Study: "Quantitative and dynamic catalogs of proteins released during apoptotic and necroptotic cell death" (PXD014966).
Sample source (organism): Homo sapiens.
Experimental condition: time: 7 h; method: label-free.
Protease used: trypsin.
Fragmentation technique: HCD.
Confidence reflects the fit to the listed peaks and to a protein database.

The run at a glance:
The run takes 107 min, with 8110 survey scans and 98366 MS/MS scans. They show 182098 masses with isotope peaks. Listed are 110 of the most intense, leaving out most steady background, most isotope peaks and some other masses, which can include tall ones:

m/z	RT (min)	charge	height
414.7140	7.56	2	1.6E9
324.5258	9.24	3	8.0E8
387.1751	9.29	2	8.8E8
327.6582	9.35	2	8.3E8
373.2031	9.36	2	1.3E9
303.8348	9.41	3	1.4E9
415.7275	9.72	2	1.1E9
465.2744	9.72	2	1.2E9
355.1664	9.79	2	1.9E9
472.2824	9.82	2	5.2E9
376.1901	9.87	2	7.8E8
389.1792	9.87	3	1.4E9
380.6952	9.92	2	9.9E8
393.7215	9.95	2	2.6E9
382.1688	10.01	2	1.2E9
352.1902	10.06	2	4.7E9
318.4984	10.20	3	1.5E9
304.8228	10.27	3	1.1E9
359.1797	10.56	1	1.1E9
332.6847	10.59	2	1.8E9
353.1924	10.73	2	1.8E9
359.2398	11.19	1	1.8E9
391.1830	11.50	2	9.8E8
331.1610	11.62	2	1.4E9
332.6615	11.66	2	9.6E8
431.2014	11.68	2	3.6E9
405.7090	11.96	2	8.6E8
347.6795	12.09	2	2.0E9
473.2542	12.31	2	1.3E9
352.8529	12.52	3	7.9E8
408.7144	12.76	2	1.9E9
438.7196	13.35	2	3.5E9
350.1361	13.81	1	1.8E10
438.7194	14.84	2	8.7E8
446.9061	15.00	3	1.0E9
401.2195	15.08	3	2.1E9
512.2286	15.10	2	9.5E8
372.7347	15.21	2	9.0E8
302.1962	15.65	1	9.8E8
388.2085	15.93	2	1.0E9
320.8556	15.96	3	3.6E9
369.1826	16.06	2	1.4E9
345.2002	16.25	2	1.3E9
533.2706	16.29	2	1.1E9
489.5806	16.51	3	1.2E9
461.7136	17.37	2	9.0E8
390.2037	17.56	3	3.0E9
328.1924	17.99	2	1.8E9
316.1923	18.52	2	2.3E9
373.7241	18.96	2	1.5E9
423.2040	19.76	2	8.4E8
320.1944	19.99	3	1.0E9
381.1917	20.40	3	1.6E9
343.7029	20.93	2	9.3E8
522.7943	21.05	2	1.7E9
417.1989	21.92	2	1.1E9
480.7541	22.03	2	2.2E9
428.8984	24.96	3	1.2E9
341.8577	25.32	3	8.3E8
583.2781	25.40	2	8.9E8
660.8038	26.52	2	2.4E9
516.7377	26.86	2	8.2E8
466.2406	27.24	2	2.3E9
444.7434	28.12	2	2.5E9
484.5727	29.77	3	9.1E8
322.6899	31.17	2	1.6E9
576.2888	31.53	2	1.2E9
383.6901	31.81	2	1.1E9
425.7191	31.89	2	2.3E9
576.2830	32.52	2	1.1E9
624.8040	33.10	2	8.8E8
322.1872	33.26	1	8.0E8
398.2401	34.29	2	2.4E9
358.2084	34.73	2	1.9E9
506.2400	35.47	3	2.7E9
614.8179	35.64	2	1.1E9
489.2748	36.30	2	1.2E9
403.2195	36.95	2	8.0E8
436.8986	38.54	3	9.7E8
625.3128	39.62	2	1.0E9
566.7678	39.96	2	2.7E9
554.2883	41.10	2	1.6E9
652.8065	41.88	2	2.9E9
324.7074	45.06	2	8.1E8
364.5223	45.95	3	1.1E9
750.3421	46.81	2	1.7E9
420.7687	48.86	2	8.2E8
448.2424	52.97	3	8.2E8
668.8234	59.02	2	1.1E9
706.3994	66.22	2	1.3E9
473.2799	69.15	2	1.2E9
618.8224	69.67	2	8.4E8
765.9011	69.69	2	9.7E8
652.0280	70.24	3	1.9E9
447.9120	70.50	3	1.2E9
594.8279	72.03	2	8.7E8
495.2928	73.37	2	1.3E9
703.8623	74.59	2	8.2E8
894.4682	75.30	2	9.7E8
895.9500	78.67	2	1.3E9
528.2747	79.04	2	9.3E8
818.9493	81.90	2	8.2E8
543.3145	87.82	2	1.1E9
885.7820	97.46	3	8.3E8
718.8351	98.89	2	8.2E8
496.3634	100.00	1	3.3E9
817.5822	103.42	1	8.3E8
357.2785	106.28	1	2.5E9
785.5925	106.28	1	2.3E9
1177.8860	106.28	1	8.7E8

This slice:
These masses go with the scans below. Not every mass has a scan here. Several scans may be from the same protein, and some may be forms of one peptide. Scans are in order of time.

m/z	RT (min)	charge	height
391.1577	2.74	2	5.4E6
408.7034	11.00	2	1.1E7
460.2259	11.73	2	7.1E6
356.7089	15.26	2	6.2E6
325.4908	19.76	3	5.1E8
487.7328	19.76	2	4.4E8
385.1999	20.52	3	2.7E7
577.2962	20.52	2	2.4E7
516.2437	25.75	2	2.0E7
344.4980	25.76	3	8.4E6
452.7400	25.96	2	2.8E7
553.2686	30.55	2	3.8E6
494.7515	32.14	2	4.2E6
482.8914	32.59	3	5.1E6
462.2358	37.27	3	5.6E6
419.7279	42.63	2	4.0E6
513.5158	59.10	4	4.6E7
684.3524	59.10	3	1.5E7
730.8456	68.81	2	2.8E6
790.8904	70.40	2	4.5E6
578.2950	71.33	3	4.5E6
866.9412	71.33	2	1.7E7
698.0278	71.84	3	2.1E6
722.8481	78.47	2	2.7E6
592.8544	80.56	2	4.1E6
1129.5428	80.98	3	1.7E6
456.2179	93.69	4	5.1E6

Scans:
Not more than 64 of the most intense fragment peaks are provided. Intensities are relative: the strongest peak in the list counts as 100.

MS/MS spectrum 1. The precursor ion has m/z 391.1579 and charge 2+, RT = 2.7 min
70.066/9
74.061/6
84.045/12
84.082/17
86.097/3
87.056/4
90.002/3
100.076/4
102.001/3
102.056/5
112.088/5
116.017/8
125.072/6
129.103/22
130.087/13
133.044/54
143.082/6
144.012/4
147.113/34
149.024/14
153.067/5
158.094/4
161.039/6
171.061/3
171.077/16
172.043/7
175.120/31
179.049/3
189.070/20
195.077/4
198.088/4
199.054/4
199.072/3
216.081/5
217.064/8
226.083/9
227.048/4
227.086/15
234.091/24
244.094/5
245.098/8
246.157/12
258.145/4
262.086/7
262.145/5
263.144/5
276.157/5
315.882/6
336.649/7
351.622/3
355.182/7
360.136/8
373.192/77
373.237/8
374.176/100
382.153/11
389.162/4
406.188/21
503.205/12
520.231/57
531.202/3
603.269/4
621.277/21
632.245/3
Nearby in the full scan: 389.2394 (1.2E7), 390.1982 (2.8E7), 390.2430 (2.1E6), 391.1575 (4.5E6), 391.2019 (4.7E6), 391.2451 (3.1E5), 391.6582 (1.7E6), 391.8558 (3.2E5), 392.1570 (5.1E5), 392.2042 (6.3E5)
Assigned peaks:
74.06  immonium T
112.09  immonium R-NH3
133.04  a1
158.09  y1-NH3
175.12  y1
234.09  a2
246.16  y2
262.09  b2
382.15  precursor-H2O++
389.16  y3-NH3
406.19  y3
503.21  y5-NH3
520.23  y5
603.27  y6-H2O
621.28  y6
Possible identities: {"C(cam)TGGC(cam)AR": "99%"}

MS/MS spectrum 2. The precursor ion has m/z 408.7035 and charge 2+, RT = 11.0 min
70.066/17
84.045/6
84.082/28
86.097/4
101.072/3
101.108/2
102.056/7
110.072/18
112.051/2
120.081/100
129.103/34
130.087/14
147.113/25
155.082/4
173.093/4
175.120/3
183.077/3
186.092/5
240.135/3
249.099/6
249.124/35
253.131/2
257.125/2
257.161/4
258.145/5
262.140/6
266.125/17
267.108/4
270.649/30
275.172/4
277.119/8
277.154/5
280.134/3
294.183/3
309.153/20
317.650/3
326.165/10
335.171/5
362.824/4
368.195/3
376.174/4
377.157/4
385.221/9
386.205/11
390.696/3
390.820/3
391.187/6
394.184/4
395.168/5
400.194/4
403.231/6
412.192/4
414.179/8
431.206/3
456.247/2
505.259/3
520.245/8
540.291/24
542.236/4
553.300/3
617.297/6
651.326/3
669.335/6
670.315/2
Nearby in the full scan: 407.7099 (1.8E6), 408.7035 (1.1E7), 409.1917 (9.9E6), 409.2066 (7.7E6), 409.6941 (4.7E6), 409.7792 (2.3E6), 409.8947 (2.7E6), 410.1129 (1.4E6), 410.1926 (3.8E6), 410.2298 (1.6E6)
Assigned peaks:
84.05  immonium E-H2O
84.08  immonium K-NH3
101.07  immonium Q
101.11  immonium K
102.06  a1
110.07  immonium H
120.08  immonium F
129.10  y1-H2O
130.09  y1-NH3
147.11  y1
249.12  a2
257.13  internal QAG
257.16  y3-H2O
258.15  y3-NH3
266.13  internal HQ
270.65  y5++
275.17  y3
277.12  b2
385.22  y4-H2O
386.21  y4-NH3
394.18  internal HQAG
400.19  precursor-NH3++
403.23  y4
414.18  b3
540.29  y5
542.24  b4
Possible identities: {"EFHQAGK": "65%", "FEHQAGK": "20%"}

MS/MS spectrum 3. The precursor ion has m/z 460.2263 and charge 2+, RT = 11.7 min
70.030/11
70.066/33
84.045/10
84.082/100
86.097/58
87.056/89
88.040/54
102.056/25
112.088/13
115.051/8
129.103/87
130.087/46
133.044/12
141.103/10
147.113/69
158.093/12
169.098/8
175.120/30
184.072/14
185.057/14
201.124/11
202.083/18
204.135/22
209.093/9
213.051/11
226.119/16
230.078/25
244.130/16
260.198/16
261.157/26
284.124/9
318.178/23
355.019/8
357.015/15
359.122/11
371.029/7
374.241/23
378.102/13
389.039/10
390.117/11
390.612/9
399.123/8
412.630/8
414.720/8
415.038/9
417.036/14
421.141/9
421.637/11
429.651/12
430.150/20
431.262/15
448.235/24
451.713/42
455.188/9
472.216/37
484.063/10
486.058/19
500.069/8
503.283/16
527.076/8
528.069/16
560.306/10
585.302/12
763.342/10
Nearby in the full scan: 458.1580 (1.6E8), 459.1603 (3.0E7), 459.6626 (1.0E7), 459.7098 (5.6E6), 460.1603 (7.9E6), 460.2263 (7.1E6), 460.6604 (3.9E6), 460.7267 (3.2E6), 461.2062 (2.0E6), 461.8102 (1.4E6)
Assigned peaks:
84.05  immonium E-H2O
86.10  immonium L/I
88.04  immonium D
102.06  immonium E
112.09  immonium R-NH3
133.04  immonium C(cam)
158.09  y1-NH3
175.12  y1
448.24  y3
451.71  precursor-NH3++
455.19  b4-NH3
472.22  b4
585.30  b5
763.34  y6
Possible identities: {"RAEDLC(cam)R": "95%"}

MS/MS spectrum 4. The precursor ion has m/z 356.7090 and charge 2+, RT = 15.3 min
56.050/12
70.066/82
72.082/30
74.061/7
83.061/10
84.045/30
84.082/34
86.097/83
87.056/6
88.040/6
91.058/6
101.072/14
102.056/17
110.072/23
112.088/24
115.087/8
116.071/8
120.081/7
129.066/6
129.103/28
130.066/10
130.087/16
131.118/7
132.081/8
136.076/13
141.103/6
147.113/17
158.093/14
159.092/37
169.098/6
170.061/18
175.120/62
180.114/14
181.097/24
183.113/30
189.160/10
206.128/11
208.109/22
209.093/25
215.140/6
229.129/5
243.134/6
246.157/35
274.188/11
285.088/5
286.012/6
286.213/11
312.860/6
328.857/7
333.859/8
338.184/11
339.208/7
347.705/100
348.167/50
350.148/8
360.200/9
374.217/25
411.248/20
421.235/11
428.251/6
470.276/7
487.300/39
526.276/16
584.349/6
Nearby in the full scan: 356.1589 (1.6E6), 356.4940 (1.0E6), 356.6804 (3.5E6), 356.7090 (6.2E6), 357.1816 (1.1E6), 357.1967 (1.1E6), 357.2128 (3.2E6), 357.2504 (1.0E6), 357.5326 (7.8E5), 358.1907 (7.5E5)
Assigned peaks:
70.07  immonium P
84.05  immonium Q-NH3
86.10  immonium L/I
101.07  a2
112.09  immonium R-NH3
129.07  b2
158.09  y1-NH3
175.12  y1
208.11  b3-H2O
229.13  y2-NH3
246.16  y2
347.71  precursor-H2O++
374.22  y3
470.28  y4-NH3
487.30  y4
584.35  y5
Possible identities: {"AGPLQAR": "95%"}

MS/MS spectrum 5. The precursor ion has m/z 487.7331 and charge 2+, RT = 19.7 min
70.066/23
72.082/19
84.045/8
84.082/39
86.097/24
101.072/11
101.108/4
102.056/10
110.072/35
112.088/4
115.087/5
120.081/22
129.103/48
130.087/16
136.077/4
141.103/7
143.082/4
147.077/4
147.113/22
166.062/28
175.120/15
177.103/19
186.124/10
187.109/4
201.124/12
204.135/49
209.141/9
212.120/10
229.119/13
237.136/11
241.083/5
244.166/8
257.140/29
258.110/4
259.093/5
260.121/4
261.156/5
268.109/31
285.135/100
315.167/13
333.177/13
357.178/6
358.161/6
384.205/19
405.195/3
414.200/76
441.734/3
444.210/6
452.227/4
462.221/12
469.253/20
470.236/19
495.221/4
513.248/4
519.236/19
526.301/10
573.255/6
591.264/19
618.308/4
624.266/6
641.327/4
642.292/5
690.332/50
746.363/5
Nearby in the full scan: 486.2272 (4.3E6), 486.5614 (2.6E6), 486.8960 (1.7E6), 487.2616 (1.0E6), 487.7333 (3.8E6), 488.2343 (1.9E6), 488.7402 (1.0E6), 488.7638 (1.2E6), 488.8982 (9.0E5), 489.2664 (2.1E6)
Assigned peaks:
72.08  immonium V
84.05  immonium E-H2O
84.08  immonium K-NH3
101.11  immonium K
102.06  immonium E
110.07  immonium H
120.08  immonium F
129.10  y1-H2O
130.09  y1-NH3
147.11  y1
186.12  y2-H2O
187.11  y2-NH3
201.12  internal VE-CO
204.14  y2
209.14  internal HV-CO
229.12  internal VE
237.14  internal HV
241.08  internal EE-H2O
257.14  a2
259.09  internal EE
285.14  b2
315.17  y3-H2O
333.18  y3
358.16  internal VEE
384.21  b3
405.20  y7-H2O++
414.20  y7++
444.21  y4-H2O
462.22  y4
495.22  internal HVEE
513.25  b4
573.26  y5-H2O
591.26  y5
642.29  b5
690.33  y6
Possible identities: {"FHVEEEGK": "99%"}

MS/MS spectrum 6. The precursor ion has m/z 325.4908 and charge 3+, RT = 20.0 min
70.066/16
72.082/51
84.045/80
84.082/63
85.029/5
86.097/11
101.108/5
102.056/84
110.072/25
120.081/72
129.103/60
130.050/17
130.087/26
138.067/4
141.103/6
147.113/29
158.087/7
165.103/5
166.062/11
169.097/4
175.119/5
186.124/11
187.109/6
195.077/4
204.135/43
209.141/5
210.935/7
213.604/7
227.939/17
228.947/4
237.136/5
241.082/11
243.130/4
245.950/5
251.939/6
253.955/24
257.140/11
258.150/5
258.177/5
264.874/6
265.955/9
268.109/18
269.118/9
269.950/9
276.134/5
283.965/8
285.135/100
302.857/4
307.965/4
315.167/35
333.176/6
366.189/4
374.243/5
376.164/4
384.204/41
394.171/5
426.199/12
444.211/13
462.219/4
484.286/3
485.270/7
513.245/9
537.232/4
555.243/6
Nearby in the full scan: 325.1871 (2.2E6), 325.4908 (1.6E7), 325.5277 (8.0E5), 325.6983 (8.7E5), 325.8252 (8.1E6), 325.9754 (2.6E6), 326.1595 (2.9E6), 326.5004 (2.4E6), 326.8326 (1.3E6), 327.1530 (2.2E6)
Same neutral mass as scan 5, at another charge and at about the same time. Recurring here: that scan's b2, b3, b4, y1, y2, y3 and y4.
Assigned peaks:
72.08  immonium V
84.05  immonium E-H2O
84.08  immonium K-NH3
101.11  immonium K
102.06  immonium E
110.07  immonium H
120.08  immonium F
129.10  y1-H2O
130.09  y1-NH3
147.11  y1
158.09  y3-H2O++
186.12  y2-H2O
187.11  y2-NH3
204.14  y2
209.14  internal HV-CO
237.14  internal HV
257.14  a2
285.14  b2
315.17  y3-H2O
333.18  y3
366.19  b3-H2O
384.20  b3
444.21  y4-H2O
462.22  y4
513.25  b4
Possible identities: {"FHVEEEGK": "99%"}

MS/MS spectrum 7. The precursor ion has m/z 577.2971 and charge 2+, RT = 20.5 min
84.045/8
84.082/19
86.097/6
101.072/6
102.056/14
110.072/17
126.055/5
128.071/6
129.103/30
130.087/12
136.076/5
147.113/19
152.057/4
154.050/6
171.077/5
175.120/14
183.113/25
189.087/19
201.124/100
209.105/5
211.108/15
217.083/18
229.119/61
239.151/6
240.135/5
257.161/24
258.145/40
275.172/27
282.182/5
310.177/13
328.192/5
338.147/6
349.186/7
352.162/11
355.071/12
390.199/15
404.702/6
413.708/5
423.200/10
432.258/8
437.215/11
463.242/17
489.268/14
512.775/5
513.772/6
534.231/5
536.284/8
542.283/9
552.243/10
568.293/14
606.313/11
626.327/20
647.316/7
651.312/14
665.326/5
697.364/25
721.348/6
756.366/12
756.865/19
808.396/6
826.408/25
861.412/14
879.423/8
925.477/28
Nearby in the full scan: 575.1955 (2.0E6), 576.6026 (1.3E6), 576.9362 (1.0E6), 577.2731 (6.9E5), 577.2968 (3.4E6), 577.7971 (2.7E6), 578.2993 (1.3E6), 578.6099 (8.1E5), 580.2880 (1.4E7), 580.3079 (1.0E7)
Assigned peaks:
84.05  immonium E-H2O
84.08  immonium K-NH3
101.07  immonium Q
102.06  a1
110.07  immonium H
129.10  y1-H2O
130.09  y1-NH3
147.11  y1
201.12  a2
209.11  internal AH
211.11  b2-H2O
229.12  b2
257.16  y2-H2O
258.15  y2-NH3
275.17  y2
310.18  b3-H2O
338.15  internal EAH
349.19  y6++
352.16  internal HVD
390.20  y3
404.70  y7-H2O++
413.71  y7++
423.20  internal AHVD
437.22  internal VEAH
463.24  y8++
489.27  y4
512.78  y9++
568.29  precursor-H2O++
626.33  y5
647.32  b6-H2O
665.33  b6
697.36  y6
808.40  y7-H2O
826.41  y7
861.41  b8-H2O
879.42  b8
925.48  y8
Possible identities: {"EVVEAHVDQK": "99%"}

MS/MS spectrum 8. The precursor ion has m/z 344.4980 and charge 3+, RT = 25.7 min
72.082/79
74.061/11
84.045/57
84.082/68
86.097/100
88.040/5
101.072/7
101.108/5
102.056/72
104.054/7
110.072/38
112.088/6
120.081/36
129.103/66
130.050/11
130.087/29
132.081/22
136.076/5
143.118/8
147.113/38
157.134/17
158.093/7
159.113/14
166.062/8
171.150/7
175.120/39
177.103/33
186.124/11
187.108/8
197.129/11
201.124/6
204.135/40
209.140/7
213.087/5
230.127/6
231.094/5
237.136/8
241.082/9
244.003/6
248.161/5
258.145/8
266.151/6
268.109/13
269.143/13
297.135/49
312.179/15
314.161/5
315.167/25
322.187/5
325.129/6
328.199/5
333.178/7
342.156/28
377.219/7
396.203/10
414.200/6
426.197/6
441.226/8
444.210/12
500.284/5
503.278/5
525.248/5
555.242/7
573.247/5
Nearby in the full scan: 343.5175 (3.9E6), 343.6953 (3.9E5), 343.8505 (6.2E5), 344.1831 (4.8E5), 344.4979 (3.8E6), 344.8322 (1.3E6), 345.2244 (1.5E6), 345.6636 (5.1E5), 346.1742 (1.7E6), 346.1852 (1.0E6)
Against scan 5, this peptide measures about 57.02 Da heavier. Shared peaks include that scan's y1, y2, y3 and y7++. Moved by the same mass: scan 5's b2 to 342.16, b3 to 441.23.
Assigned peaks:
72.08  immonium V
74.06  y1++
84.05  immonium E-H2O
84.08  immonium K-NH3
101.11  immonium K
102.06  immonium E
110.07  immonium H
120.08  immonium F
129.10  y1-H2O
130.09  y1-NH3
147.11  y1
177.10  a1
186.12  y2-H2O
187.11  y2-NH3
204.14  y2
314.16  a2
315.17  y3-H2O
333.18  y3
342.16  b2
414.20  y7++
441.23  b3
444.21  y4-H2O
Possible identities: {"(cam)-FHVEEEGK": "85%", "FH(cam)VEEEGK": "5%"}

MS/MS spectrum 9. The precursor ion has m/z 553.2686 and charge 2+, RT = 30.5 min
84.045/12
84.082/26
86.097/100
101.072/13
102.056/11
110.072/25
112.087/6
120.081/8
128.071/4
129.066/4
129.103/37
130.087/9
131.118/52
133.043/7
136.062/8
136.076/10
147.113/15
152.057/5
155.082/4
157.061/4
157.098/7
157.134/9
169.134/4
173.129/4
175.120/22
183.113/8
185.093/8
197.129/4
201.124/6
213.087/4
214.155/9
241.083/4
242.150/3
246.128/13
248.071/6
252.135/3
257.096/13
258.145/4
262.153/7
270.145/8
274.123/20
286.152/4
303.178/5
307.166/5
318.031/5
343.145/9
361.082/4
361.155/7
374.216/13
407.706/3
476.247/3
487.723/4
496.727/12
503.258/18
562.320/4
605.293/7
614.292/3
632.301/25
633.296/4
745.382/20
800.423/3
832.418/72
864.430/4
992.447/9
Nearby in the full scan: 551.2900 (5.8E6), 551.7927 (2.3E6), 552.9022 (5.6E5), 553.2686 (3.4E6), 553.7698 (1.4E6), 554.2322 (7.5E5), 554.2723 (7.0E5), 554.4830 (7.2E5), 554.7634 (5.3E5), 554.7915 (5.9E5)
Assigned peaks:
84.05  immonium E-H2O
86.10  immonium L/I
101.07  immonium Q
102.06  immonium E
112.09  immonium R-NH3
133.04  immonium C(cam)
173.13  internal SL-CO
175.12  y1
183.11  internal SL-H2O
201.12  internal SL
246.13  a2
248.07  internal C(cam)S
252.14  y4++
274.12  b2
286.15  y2-NH3
303.18  y2
343.15  b3-H2O
361.16  b3
374.22  y3
407.71  y7-H2O++
487.72  y8-H2O++
496.73  y8++
503.26  y4
614.29  y5-H2O
632.30  y5
745.38  y6
832.42  y7
992.45  y8
Possible identities: {"LC(cam)SLEEAQR": "99%"}

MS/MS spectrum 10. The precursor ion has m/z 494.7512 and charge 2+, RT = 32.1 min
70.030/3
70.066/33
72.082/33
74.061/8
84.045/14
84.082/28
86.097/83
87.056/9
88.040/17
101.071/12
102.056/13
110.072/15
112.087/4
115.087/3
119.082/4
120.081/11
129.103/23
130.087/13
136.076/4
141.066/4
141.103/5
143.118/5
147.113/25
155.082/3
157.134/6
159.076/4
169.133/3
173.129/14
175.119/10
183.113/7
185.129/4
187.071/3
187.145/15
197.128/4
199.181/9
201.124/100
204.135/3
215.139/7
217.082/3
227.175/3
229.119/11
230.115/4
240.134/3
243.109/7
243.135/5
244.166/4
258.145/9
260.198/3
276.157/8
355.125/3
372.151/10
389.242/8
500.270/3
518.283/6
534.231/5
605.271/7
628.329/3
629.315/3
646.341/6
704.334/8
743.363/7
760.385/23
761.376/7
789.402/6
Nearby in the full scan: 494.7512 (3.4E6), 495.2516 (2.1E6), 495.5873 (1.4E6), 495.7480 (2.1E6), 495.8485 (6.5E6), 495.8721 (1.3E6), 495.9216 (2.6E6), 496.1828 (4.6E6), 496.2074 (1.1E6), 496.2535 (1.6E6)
Assigned peaks:
84.05  immonium E-H2O
84.08  immonium K-NH3
86.10  immonium L/I
87.06  immonium N
88.04  a1
101.07  immonium Q
102.06  immonium E
129.10  y1-H2O
130.09  y1-NH3
147.11  y1
201.12  a2
215.14  internal EI-CO
229.12  b2
243.11  internal NQ
243.14  internal EI
258.15  y2-H2O
276.16  y2
372.15  internal NQE
389.24  y3
500.27  y4-H2O
518.28  y4
628.33  y5-H2O
629.32  y5-NH3
646.34  y5
743.36  y6-NH3
760.39  y6
Possible identities: {"DLNQEIEK": "99%"}

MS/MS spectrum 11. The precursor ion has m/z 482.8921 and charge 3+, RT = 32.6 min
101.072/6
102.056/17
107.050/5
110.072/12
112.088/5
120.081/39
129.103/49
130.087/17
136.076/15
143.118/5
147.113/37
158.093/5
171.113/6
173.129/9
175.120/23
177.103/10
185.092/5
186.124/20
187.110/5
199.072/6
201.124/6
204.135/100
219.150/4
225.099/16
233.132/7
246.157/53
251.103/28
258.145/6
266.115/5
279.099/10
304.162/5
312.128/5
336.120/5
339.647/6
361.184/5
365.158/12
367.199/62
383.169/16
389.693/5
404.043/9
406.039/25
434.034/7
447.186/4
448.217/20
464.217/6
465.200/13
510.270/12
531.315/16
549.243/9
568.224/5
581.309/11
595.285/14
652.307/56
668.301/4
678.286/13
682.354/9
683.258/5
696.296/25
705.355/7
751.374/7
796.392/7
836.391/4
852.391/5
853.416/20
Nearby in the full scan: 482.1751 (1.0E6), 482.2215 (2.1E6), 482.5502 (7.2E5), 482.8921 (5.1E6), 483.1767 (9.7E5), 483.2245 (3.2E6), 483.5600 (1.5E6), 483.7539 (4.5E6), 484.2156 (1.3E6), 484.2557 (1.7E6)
Assigned peaks:
102.06  immonium E
110.07  immonium H
112.09  immonium R-NH3
120.08  immonium F
158.09  y1-NH3
175.12  y1
225.10  b2
246.16  y2
312.13  b3
339.65  b7-H2O++
361.18  y3
365.16  b4-H2O
383.17  b4
448.22  y4
549.24  b6-H2O
595.29  y5
652.31  y6
668.30  a7
678.29  b7-H2O
696.30  b7
751.37  y7
852.39  b9
Possible identities: {"SHSAPSEVGFSDAR": "99%"}
Probable second peptide in the scan: IGNTAFSTR [z=2] - b2 171.11, y4 510.27, y5 581.31, y6 682.35, y7 796.39, y8 853.42

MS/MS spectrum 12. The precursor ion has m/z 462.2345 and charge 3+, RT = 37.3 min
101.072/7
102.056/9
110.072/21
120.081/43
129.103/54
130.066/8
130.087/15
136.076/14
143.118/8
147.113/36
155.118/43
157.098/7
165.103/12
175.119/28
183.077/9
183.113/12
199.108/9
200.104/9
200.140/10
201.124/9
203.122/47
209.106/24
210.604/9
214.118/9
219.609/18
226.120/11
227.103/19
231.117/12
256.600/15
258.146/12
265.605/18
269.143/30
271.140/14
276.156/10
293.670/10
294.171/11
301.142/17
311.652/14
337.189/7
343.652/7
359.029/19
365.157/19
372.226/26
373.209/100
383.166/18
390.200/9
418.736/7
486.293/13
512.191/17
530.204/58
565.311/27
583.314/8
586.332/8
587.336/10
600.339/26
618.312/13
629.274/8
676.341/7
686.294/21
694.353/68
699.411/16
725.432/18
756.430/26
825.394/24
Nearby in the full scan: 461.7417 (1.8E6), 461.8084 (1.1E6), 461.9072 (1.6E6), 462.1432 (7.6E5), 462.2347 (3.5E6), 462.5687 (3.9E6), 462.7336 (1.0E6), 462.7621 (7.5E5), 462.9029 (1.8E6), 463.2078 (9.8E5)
Assigned peaks:
110.07  immonium H
129.10  y1-H2O
130.07  y2-NH3++
130.09  y1-NH3
147.11  y1
209.11  b2
256.60  b5-H2O++
258.15  y2-H2O
265.61  b5++
271.14  internal GVN
276.16  y2
343.65  b7++
365.16  b4-H2O
373.21  y3
383.17  b4
486.29  y4
512.19  b5-H2O
530.20  b5
583.31  y5-NH3
600.34  y5
629.27  b6
686.29  b7
699.41  y6
756.43  y7
Possible identities: {"AHSSM(ox)VGVNLPQ(deam)K": "99%"}

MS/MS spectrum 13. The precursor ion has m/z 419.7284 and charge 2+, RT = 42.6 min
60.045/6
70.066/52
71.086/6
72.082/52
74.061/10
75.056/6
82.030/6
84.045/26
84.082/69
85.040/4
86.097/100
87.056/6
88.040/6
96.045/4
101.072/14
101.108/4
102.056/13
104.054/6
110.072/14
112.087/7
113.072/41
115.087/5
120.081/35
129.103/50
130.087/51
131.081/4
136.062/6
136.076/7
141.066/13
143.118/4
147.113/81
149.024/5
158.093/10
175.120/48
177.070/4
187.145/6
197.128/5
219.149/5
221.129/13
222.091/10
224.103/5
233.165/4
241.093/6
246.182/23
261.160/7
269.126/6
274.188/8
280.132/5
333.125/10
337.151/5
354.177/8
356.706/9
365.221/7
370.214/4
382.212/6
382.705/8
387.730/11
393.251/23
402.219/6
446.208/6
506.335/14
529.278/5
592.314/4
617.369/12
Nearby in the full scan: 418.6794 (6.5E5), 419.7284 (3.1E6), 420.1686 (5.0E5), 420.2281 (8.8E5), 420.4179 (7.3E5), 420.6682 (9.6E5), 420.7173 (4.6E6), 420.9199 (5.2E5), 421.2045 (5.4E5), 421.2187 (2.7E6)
Assigned peaks:
72.08  immonium V
84.05  immonium Q-NH3
84.08  immonium K-NH3
86.10  immonium L/I
101.07  immonium Q
101.11  immonium K
104.05  immonium M
120.08  immonium F
129.10  y1-H2O
130.09  y1-NH3
141.07  b2-CH4SO
147.11  y1
177.07  a2
233.17  internal IF-CO
246.18  y2
261.16  internal IF
269.13  b3-CH4SO
333.13  b3
382.21  b4-CH4SO
382.71  y6-NH3++
387.73  precursor-CH4SO++
393.25  y3
446.21  b4
506.34  y4
529.28  b5-CH4SO
617.37  y5-NH3
Possible identities: {"GM(ox)QIFVK": "95%"}

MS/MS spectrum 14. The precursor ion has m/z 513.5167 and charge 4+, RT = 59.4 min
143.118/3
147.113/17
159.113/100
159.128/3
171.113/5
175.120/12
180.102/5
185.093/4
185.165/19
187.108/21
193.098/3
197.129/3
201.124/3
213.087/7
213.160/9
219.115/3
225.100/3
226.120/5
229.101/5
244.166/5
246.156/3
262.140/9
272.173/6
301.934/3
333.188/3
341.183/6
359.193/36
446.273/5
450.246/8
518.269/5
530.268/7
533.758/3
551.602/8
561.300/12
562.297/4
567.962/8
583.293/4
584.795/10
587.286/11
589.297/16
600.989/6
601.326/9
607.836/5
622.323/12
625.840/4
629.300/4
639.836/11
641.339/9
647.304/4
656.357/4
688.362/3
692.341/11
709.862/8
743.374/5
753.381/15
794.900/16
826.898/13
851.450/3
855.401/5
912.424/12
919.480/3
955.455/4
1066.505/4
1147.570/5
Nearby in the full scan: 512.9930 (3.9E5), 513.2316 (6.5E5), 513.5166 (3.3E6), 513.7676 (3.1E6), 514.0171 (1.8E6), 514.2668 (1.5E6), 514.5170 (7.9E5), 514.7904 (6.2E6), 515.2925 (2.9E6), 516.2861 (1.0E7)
Assigned peaks:
143.12  internal LG-CO
147.11  y1
159.11  a2
171.11  internal LG
180.10  y3++
185.09  internal PD-CO
185.17  internal VL-CO
187.11  b2
197.13  internal VP
213.09  internal PD
213.16  internal VL
225.10  internal SH
229.10  internal PM
262.14  y2
341.18  y3-H2O
359.19  y3
551.60  y15+++
584.80  y11++
587.29  y5
589.30  y16+++
622.32  y17+++
641.34  y12++
709.86  y13++
743.37  y7
753.38  y14++
794.90  y15-CH4SO++
826.90  y15++
955.46  y9
Possible identities: {"SVVLM(ox)SHLGRPDGVPMPDK": "99%"}

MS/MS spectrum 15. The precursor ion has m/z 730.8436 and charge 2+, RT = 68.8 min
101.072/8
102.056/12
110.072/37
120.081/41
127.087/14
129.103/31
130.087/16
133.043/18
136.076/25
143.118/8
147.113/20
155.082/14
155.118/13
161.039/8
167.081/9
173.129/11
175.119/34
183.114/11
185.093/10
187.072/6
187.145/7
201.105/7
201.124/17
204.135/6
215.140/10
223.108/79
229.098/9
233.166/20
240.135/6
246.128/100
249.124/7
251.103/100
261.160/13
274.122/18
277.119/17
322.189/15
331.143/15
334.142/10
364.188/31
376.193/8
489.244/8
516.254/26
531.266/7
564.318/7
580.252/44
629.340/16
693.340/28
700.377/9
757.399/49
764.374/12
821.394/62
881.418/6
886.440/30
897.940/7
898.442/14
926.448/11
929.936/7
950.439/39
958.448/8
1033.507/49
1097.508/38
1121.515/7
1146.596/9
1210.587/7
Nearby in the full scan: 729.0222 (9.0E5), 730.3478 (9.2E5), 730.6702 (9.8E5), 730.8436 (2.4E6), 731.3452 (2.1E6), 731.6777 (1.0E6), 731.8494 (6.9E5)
Assigned peaks:
102.06  immonium E
120.08  immonium F
136.08  immonium Y
175.12  y1
187.07  internal EG
223.11  a2
233.17  internal IF-CO
249.12  internal FE-CO
251.10  b2
261.16  internal IF
277.12  internal FE
334.14  internal FEG
364.19  b3
376.19  y3
516.25  y5-CH4SO
580.25  y5
629.34  y6-CH4SO
693.34  y6
700.38  y7-CH4SO
757.40  y8-CH4SO
764.37  y7
821.39  y8
886.44  y9-CH4SO
950.44  y9
1033.51  y10-CH4SO
1097.51  y10
1146.60  y11-CH4SO
1210.59  y11
Possible identities: {"SYIFEGALGM(ox)SNR": "99%"}

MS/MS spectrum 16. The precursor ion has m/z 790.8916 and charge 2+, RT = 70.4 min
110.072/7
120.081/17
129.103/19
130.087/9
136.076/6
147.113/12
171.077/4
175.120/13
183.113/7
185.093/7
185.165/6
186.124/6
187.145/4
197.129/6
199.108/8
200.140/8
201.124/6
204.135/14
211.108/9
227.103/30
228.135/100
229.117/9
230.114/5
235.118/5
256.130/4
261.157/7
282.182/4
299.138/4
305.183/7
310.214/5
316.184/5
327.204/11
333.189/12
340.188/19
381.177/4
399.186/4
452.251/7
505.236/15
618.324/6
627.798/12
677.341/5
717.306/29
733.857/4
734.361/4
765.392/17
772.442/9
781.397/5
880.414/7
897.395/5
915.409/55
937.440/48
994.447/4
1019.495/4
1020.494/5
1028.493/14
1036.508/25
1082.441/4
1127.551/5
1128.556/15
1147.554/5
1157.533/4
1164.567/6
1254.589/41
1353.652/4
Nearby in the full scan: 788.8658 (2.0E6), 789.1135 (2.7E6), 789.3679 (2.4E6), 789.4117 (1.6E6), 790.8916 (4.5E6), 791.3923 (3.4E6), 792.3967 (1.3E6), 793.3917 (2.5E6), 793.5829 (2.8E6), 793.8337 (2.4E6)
Assigned peaks:
129.10  y1-H2O
130.09  y1-NH3
147.11  y1
197.13  internal VP
199.11  internal PT
200.14  a2
211.11  b2-NH3
227.10  internal PE
228.14  b2
261.16  y2
327.20  b3
340.19  internal PEL
627.80  y11++
717.31  y6
734.36  y13++
897.40  y8-H2O
915.41  y8
1028.49  y9
1157.53  y10
1254.59  y11
1353.65  y12
Possible identities: {"INVPELPTPDEDNK": "99%"}

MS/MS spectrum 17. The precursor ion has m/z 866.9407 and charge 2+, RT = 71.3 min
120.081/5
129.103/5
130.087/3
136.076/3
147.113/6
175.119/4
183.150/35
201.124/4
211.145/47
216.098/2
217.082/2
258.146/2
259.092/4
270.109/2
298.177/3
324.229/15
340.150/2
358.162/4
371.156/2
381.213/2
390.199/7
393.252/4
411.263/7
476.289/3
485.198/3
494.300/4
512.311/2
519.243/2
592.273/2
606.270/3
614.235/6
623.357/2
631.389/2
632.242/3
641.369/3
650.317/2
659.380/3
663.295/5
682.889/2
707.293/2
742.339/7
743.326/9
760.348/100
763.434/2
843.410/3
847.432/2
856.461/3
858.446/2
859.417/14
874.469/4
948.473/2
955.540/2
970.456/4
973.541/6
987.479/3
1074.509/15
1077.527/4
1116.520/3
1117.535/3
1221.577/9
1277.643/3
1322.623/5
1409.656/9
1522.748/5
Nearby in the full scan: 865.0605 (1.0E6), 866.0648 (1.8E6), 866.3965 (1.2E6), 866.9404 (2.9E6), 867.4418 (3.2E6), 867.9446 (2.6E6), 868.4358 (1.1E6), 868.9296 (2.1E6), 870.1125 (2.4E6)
Assigned peaks:
120.08  immonium F
129.10  y1-H2O
130.09  y1-NH3
147.11  y1
183.15  a2
201.12  internal LS
211.15  b2
216.10  internal SQ
217.08  internal SE
258.15  y2-H2O
324.23  b3
371.16  internal PGSE
390.20  y3
393.25  b4-H2O
411.26  b4
485.20  internal PGSEN
494.30  b5-H2O
512.31  b5
519.24  y4
606.27  y5
641.37  b6-H2O
659.38  b6
663.30  y6
742.34  y7-H2O
743.33  y7-NH3
760.35  y7
856.46  b8-H2O
859.42  y8
874.47  b8
970.46  y9-NH3
973.54  b9
987.48  y9
1074.51  y10
1221.58  y11
1322.62  y12
1409.66  y13
1522.75  y14
Possible identities: {"PLLSTFSQVPGSENEK": "99%"}

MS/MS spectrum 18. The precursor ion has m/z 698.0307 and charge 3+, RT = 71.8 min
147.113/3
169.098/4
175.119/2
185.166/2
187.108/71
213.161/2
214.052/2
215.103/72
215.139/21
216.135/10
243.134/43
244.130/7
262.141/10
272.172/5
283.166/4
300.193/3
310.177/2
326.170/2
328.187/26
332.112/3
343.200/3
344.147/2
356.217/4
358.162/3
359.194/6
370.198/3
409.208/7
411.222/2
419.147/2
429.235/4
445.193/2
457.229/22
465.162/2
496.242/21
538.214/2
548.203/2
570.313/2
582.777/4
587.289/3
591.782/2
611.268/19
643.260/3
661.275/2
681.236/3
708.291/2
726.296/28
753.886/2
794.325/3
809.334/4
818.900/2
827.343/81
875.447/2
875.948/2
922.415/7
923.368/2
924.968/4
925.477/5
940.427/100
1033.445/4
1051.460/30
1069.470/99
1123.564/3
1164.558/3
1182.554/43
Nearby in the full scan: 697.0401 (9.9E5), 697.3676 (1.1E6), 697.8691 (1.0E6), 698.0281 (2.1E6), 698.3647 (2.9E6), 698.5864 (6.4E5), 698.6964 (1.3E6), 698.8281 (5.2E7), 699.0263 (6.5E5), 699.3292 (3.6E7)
Assigned peaks: -
Possible identities: unassigned

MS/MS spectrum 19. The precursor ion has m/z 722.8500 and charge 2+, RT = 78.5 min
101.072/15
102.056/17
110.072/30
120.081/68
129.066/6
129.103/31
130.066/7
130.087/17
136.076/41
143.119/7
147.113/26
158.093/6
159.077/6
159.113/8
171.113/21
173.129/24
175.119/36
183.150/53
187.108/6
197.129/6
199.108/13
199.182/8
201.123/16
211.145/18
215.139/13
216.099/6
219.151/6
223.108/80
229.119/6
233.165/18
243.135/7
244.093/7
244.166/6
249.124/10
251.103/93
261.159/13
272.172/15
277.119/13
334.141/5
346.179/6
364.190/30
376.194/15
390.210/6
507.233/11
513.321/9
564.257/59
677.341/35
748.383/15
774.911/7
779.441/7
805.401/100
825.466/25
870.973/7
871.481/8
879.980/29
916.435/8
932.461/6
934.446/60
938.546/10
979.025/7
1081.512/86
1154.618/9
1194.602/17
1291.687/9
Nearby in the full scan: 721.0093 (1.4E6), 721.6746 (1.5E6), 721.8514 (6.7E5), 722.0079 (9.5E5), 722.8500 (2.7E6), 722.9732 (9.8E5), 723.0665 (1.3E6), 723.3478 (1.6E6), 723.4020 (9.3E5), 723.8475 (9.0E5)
Compared with scan 15, this peptide measures about 15.99 Da lighter. The peaks in common include that scan's b2, b3, y1 and y3. Shifted by that mass: scan 15's y5 to 564.26, y6 to 677.34, y7 to 748.38, y8 to 805.40, y9 to 934.45.
Assigned peaks:
101.07  internal GA-CO
102.06  immonium E
120.08  immonium F
129.07  internal GA
136.08  immonium Y
143.12  internal LG-CO
158.09  y1-NH3
171.11  internal LG
175.12  y1
223.11  a2
233.17  internal IF-CO
249.12  internal FE-CO
251.10  b2
261.16  internal IF
277.12  internal FE
334.14  internal FEG
346.18  b3-H2O
364.19  b3
376.19  y3
507.23  y4
564.26  y5
677.34  y6
748.38  y7
805.40  y8
916.44  y9-H2O
934.45  y9
1081.51  y10
1194.60  y11
Possible identities: {"SYIFEGALGMSNR": "99%"}

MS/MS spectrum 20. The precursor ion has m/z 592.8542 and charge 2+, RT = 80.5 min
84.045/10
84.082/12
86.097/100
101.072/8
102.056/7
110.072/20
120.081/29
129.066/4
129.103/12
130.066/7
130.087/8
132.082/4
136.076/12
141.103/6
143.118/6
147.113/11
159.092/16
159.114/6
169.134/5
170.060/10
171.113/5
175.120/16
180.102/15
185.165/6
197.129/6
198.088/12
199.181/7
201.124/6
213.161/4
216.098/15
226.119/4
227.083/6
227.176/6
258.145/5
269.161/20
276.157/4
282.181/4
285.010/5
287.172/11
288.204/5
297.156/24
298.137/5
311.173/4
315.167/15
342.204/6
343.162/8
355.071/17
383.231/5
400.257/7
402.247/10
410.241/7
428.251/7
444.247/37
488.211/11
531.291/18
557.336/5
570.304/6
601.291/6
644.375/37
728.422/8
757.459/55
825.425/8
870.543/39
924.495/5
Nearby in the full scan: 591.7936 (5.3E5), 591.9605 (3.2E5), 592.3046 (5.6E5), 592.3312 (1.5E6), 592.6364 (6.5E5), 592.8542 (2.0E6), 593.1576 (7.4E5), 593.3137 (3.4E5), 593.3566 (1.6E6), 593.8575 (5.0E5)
Assigned peaks:
84.05  immonium E-H2O
86.10  immonium L/I
101.07  a2
102.06  immonium E
129.07  b2
175.12  y1
185.17  internal VI-CO
198.09  b3-H2O
199.18  internal IL-CO
213.16  internal VI
216.10  b3
227.18  internal IL
287.17  a4
288.20  y2
297.16  b4-H2O
315.17  b4
400.26  a5
402.25  y3
410.24  b5-H2O
428.25  b5
531.29  y4
557.34  y10++
644.38  y5
757.46  y6
870.54  y7
Possible identities: {"AGSVILLENLR": "99%"}

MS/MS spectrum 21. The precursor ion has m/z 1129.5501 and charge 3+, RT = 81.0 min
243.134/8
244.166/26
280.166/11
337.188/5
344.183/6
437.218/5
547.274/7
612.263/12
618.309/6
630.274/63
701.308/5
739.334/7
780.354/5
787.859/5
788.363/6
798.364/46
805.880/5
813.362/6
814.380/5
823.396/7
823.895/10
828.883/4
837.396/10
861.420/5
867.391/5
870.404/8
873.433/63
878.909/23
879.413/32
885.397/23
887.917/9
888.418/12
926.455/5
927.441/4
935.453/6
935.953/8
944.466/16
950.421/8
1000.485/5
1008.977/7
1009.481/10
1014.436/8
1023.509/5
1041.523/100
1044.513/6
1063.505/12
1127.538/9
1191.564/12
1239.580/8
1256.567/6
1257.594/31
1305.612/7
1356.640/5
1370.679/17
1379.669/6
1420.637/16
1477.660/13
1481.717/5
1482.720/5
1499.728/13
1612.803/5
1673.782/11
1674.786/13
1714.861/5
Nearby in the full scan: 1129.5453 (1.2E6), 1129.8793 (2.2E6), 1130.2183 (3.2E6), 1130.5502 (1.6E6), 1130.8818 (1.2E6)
Assigned peaks:
243.13  internal IE
244.17  y2
344.18  internal TIE
437.22  y9++
547.27  y5
618.31  y6
739.33  b13++
787.86  b14++
788.36  b14++ M+1
813.36  b7
828.88  b15-NH3++
837.40  b15++
873.43  y9
878.91  b16-H2O++
879.41  b16-NH3++
887.92  b16++
888.42  b16++ M+1
926.46  y10-H2O
927.44  y10-NH3
935.45  b17-H2O++
935.95  b17-NH3++
944.47  y10
950.42  b8
1008.98  b18++
1009.48  b18++ M+1
1023.51  y11-H2O
1041.52  y11
1063.51  b9
1191.56  b10
1239.58  y13-H2O
1257.59  y13
1305.61  b11
1356.64  b12-CH4SO
1370.68  y14
1420.64  b12
1477.66  b13
1481.72  y15-H2O
1482.72  y15-H2O M+1
1499.73  y15
1612.80  y16
1673.78  b15
1674.79  b15 M+1
Possible identities: {"FGAYM(ox)QVHIQNDGPVTIELESPAPGTATSDPK": "99%"}

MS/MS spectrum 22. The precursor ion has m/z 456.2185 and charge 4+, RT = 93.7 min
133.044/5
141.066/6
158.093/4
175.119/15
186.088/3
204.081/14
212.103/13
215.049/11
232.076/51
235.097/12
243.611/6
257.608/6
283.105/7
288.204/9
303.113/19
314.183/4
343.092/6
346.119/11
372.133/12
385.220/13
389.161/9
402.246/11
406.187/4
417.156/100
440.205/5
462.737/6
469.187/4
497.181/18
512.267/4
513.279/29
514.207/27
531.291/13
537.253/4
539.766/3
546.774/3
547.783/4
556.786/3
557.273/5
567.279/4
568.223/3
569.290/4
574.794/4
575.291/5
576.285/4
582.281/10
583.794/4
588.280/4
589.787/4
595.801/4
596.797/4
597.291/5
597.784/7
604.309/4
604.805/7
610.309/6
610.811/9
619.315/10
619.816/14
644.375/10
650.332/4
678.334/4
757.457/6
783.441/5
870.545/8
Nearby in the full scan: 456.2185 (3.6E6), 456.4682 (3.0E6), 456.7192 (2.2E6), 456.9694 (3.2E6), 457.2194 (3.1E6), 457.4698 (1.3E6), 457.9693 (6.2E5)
Assigned peaks: -
Possible identities: no confident match

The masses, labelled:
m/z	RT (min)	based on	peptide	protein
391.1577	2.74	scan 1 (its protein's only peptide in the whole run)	C(cam)TGGC(cam)AR	TM4SF4 (rests on one peptide)
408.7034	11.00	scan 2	EFHQAGK (uncertain)	GATD3, if the peptide is right
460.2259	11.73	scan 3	RAEDLC(cam)R	LUZP1
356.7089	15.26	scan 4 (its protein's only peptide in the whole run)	AGPLQAR	DEFA4 (rests on one peptide)
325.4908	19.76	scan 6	FHVEEEGK	PGK1 (or a close relative)
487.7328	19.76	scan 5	FHVEEEGK	PGK1 (or a close relative)
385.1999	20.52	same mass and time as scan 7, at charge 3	EVVEAHVDQK	GATD3
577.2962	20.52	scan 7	EVVEAHVDQK	GATD3
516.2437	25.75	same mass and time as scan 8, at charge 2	(cam)-FHVEEEGK (site uncertain)	PGK1 (or a close relative)
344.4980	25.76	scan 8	(cam)-FHVEEEGK (site uncertain)	PGK1 (or a close relative)
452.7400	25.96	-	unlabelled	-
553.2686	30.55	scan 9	LC(cam)SLEEAQR	CASP1
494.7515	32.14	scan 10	DLNQEIEK	LUZP1
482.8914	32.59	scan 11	SHSAPSEVGFSDAR	LUZP1
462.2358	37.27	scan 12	AHSSM(ox)VGVNLPQ(deam)K	PGK1
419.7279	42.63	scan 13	GM(ox)QIFVK	UBC (or a close relative)
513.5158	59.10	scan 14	SVVLM(ox)SHLGRPDGVPMPDK	PGK1
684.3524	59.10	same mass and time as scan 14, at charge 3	SVVLM(ox)SHLGRPDGVPMPDK	PGK1
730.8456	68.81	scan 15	SYIFEGALGM(ox)SNR	VMA21
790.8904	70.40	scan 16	INVPELPTPDEDNK	ZW10
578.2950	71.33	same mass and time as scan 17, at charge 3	PLLSTFSQVPGSENEK	THOC1
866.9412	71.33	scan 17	PLLSTFSQVPGSENEK	THOC1
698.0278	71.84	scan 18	unlabelled	-
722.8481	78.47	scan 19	SYIFEGALGMSNR	VMA21
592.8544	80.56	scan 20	AGSVILLENLR	PGK1
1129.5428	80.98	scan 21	FGAYM(ox)QVHIQNDGPVTIELESPAPGTATSDPK	DTD1
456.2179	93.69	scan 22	unlabelled	-

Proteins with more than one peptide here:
- Scans 3, 10 and 11: 3 peptides of Leucine zipper protein 1 (LUZP1, Q86V48). These scans cover residues 84-90, 290-297 and 903-916 of its 1076 residues.
- Scans 5, 6, 8, 12, 14 and 20: 4 peptides of Phosphoglycerate kinase 1 (PGK1, P00558). These scans cover residues 57-75, 113-131 and 172-184 of its 417 residues. 1 of the peptides could also come from a close relative.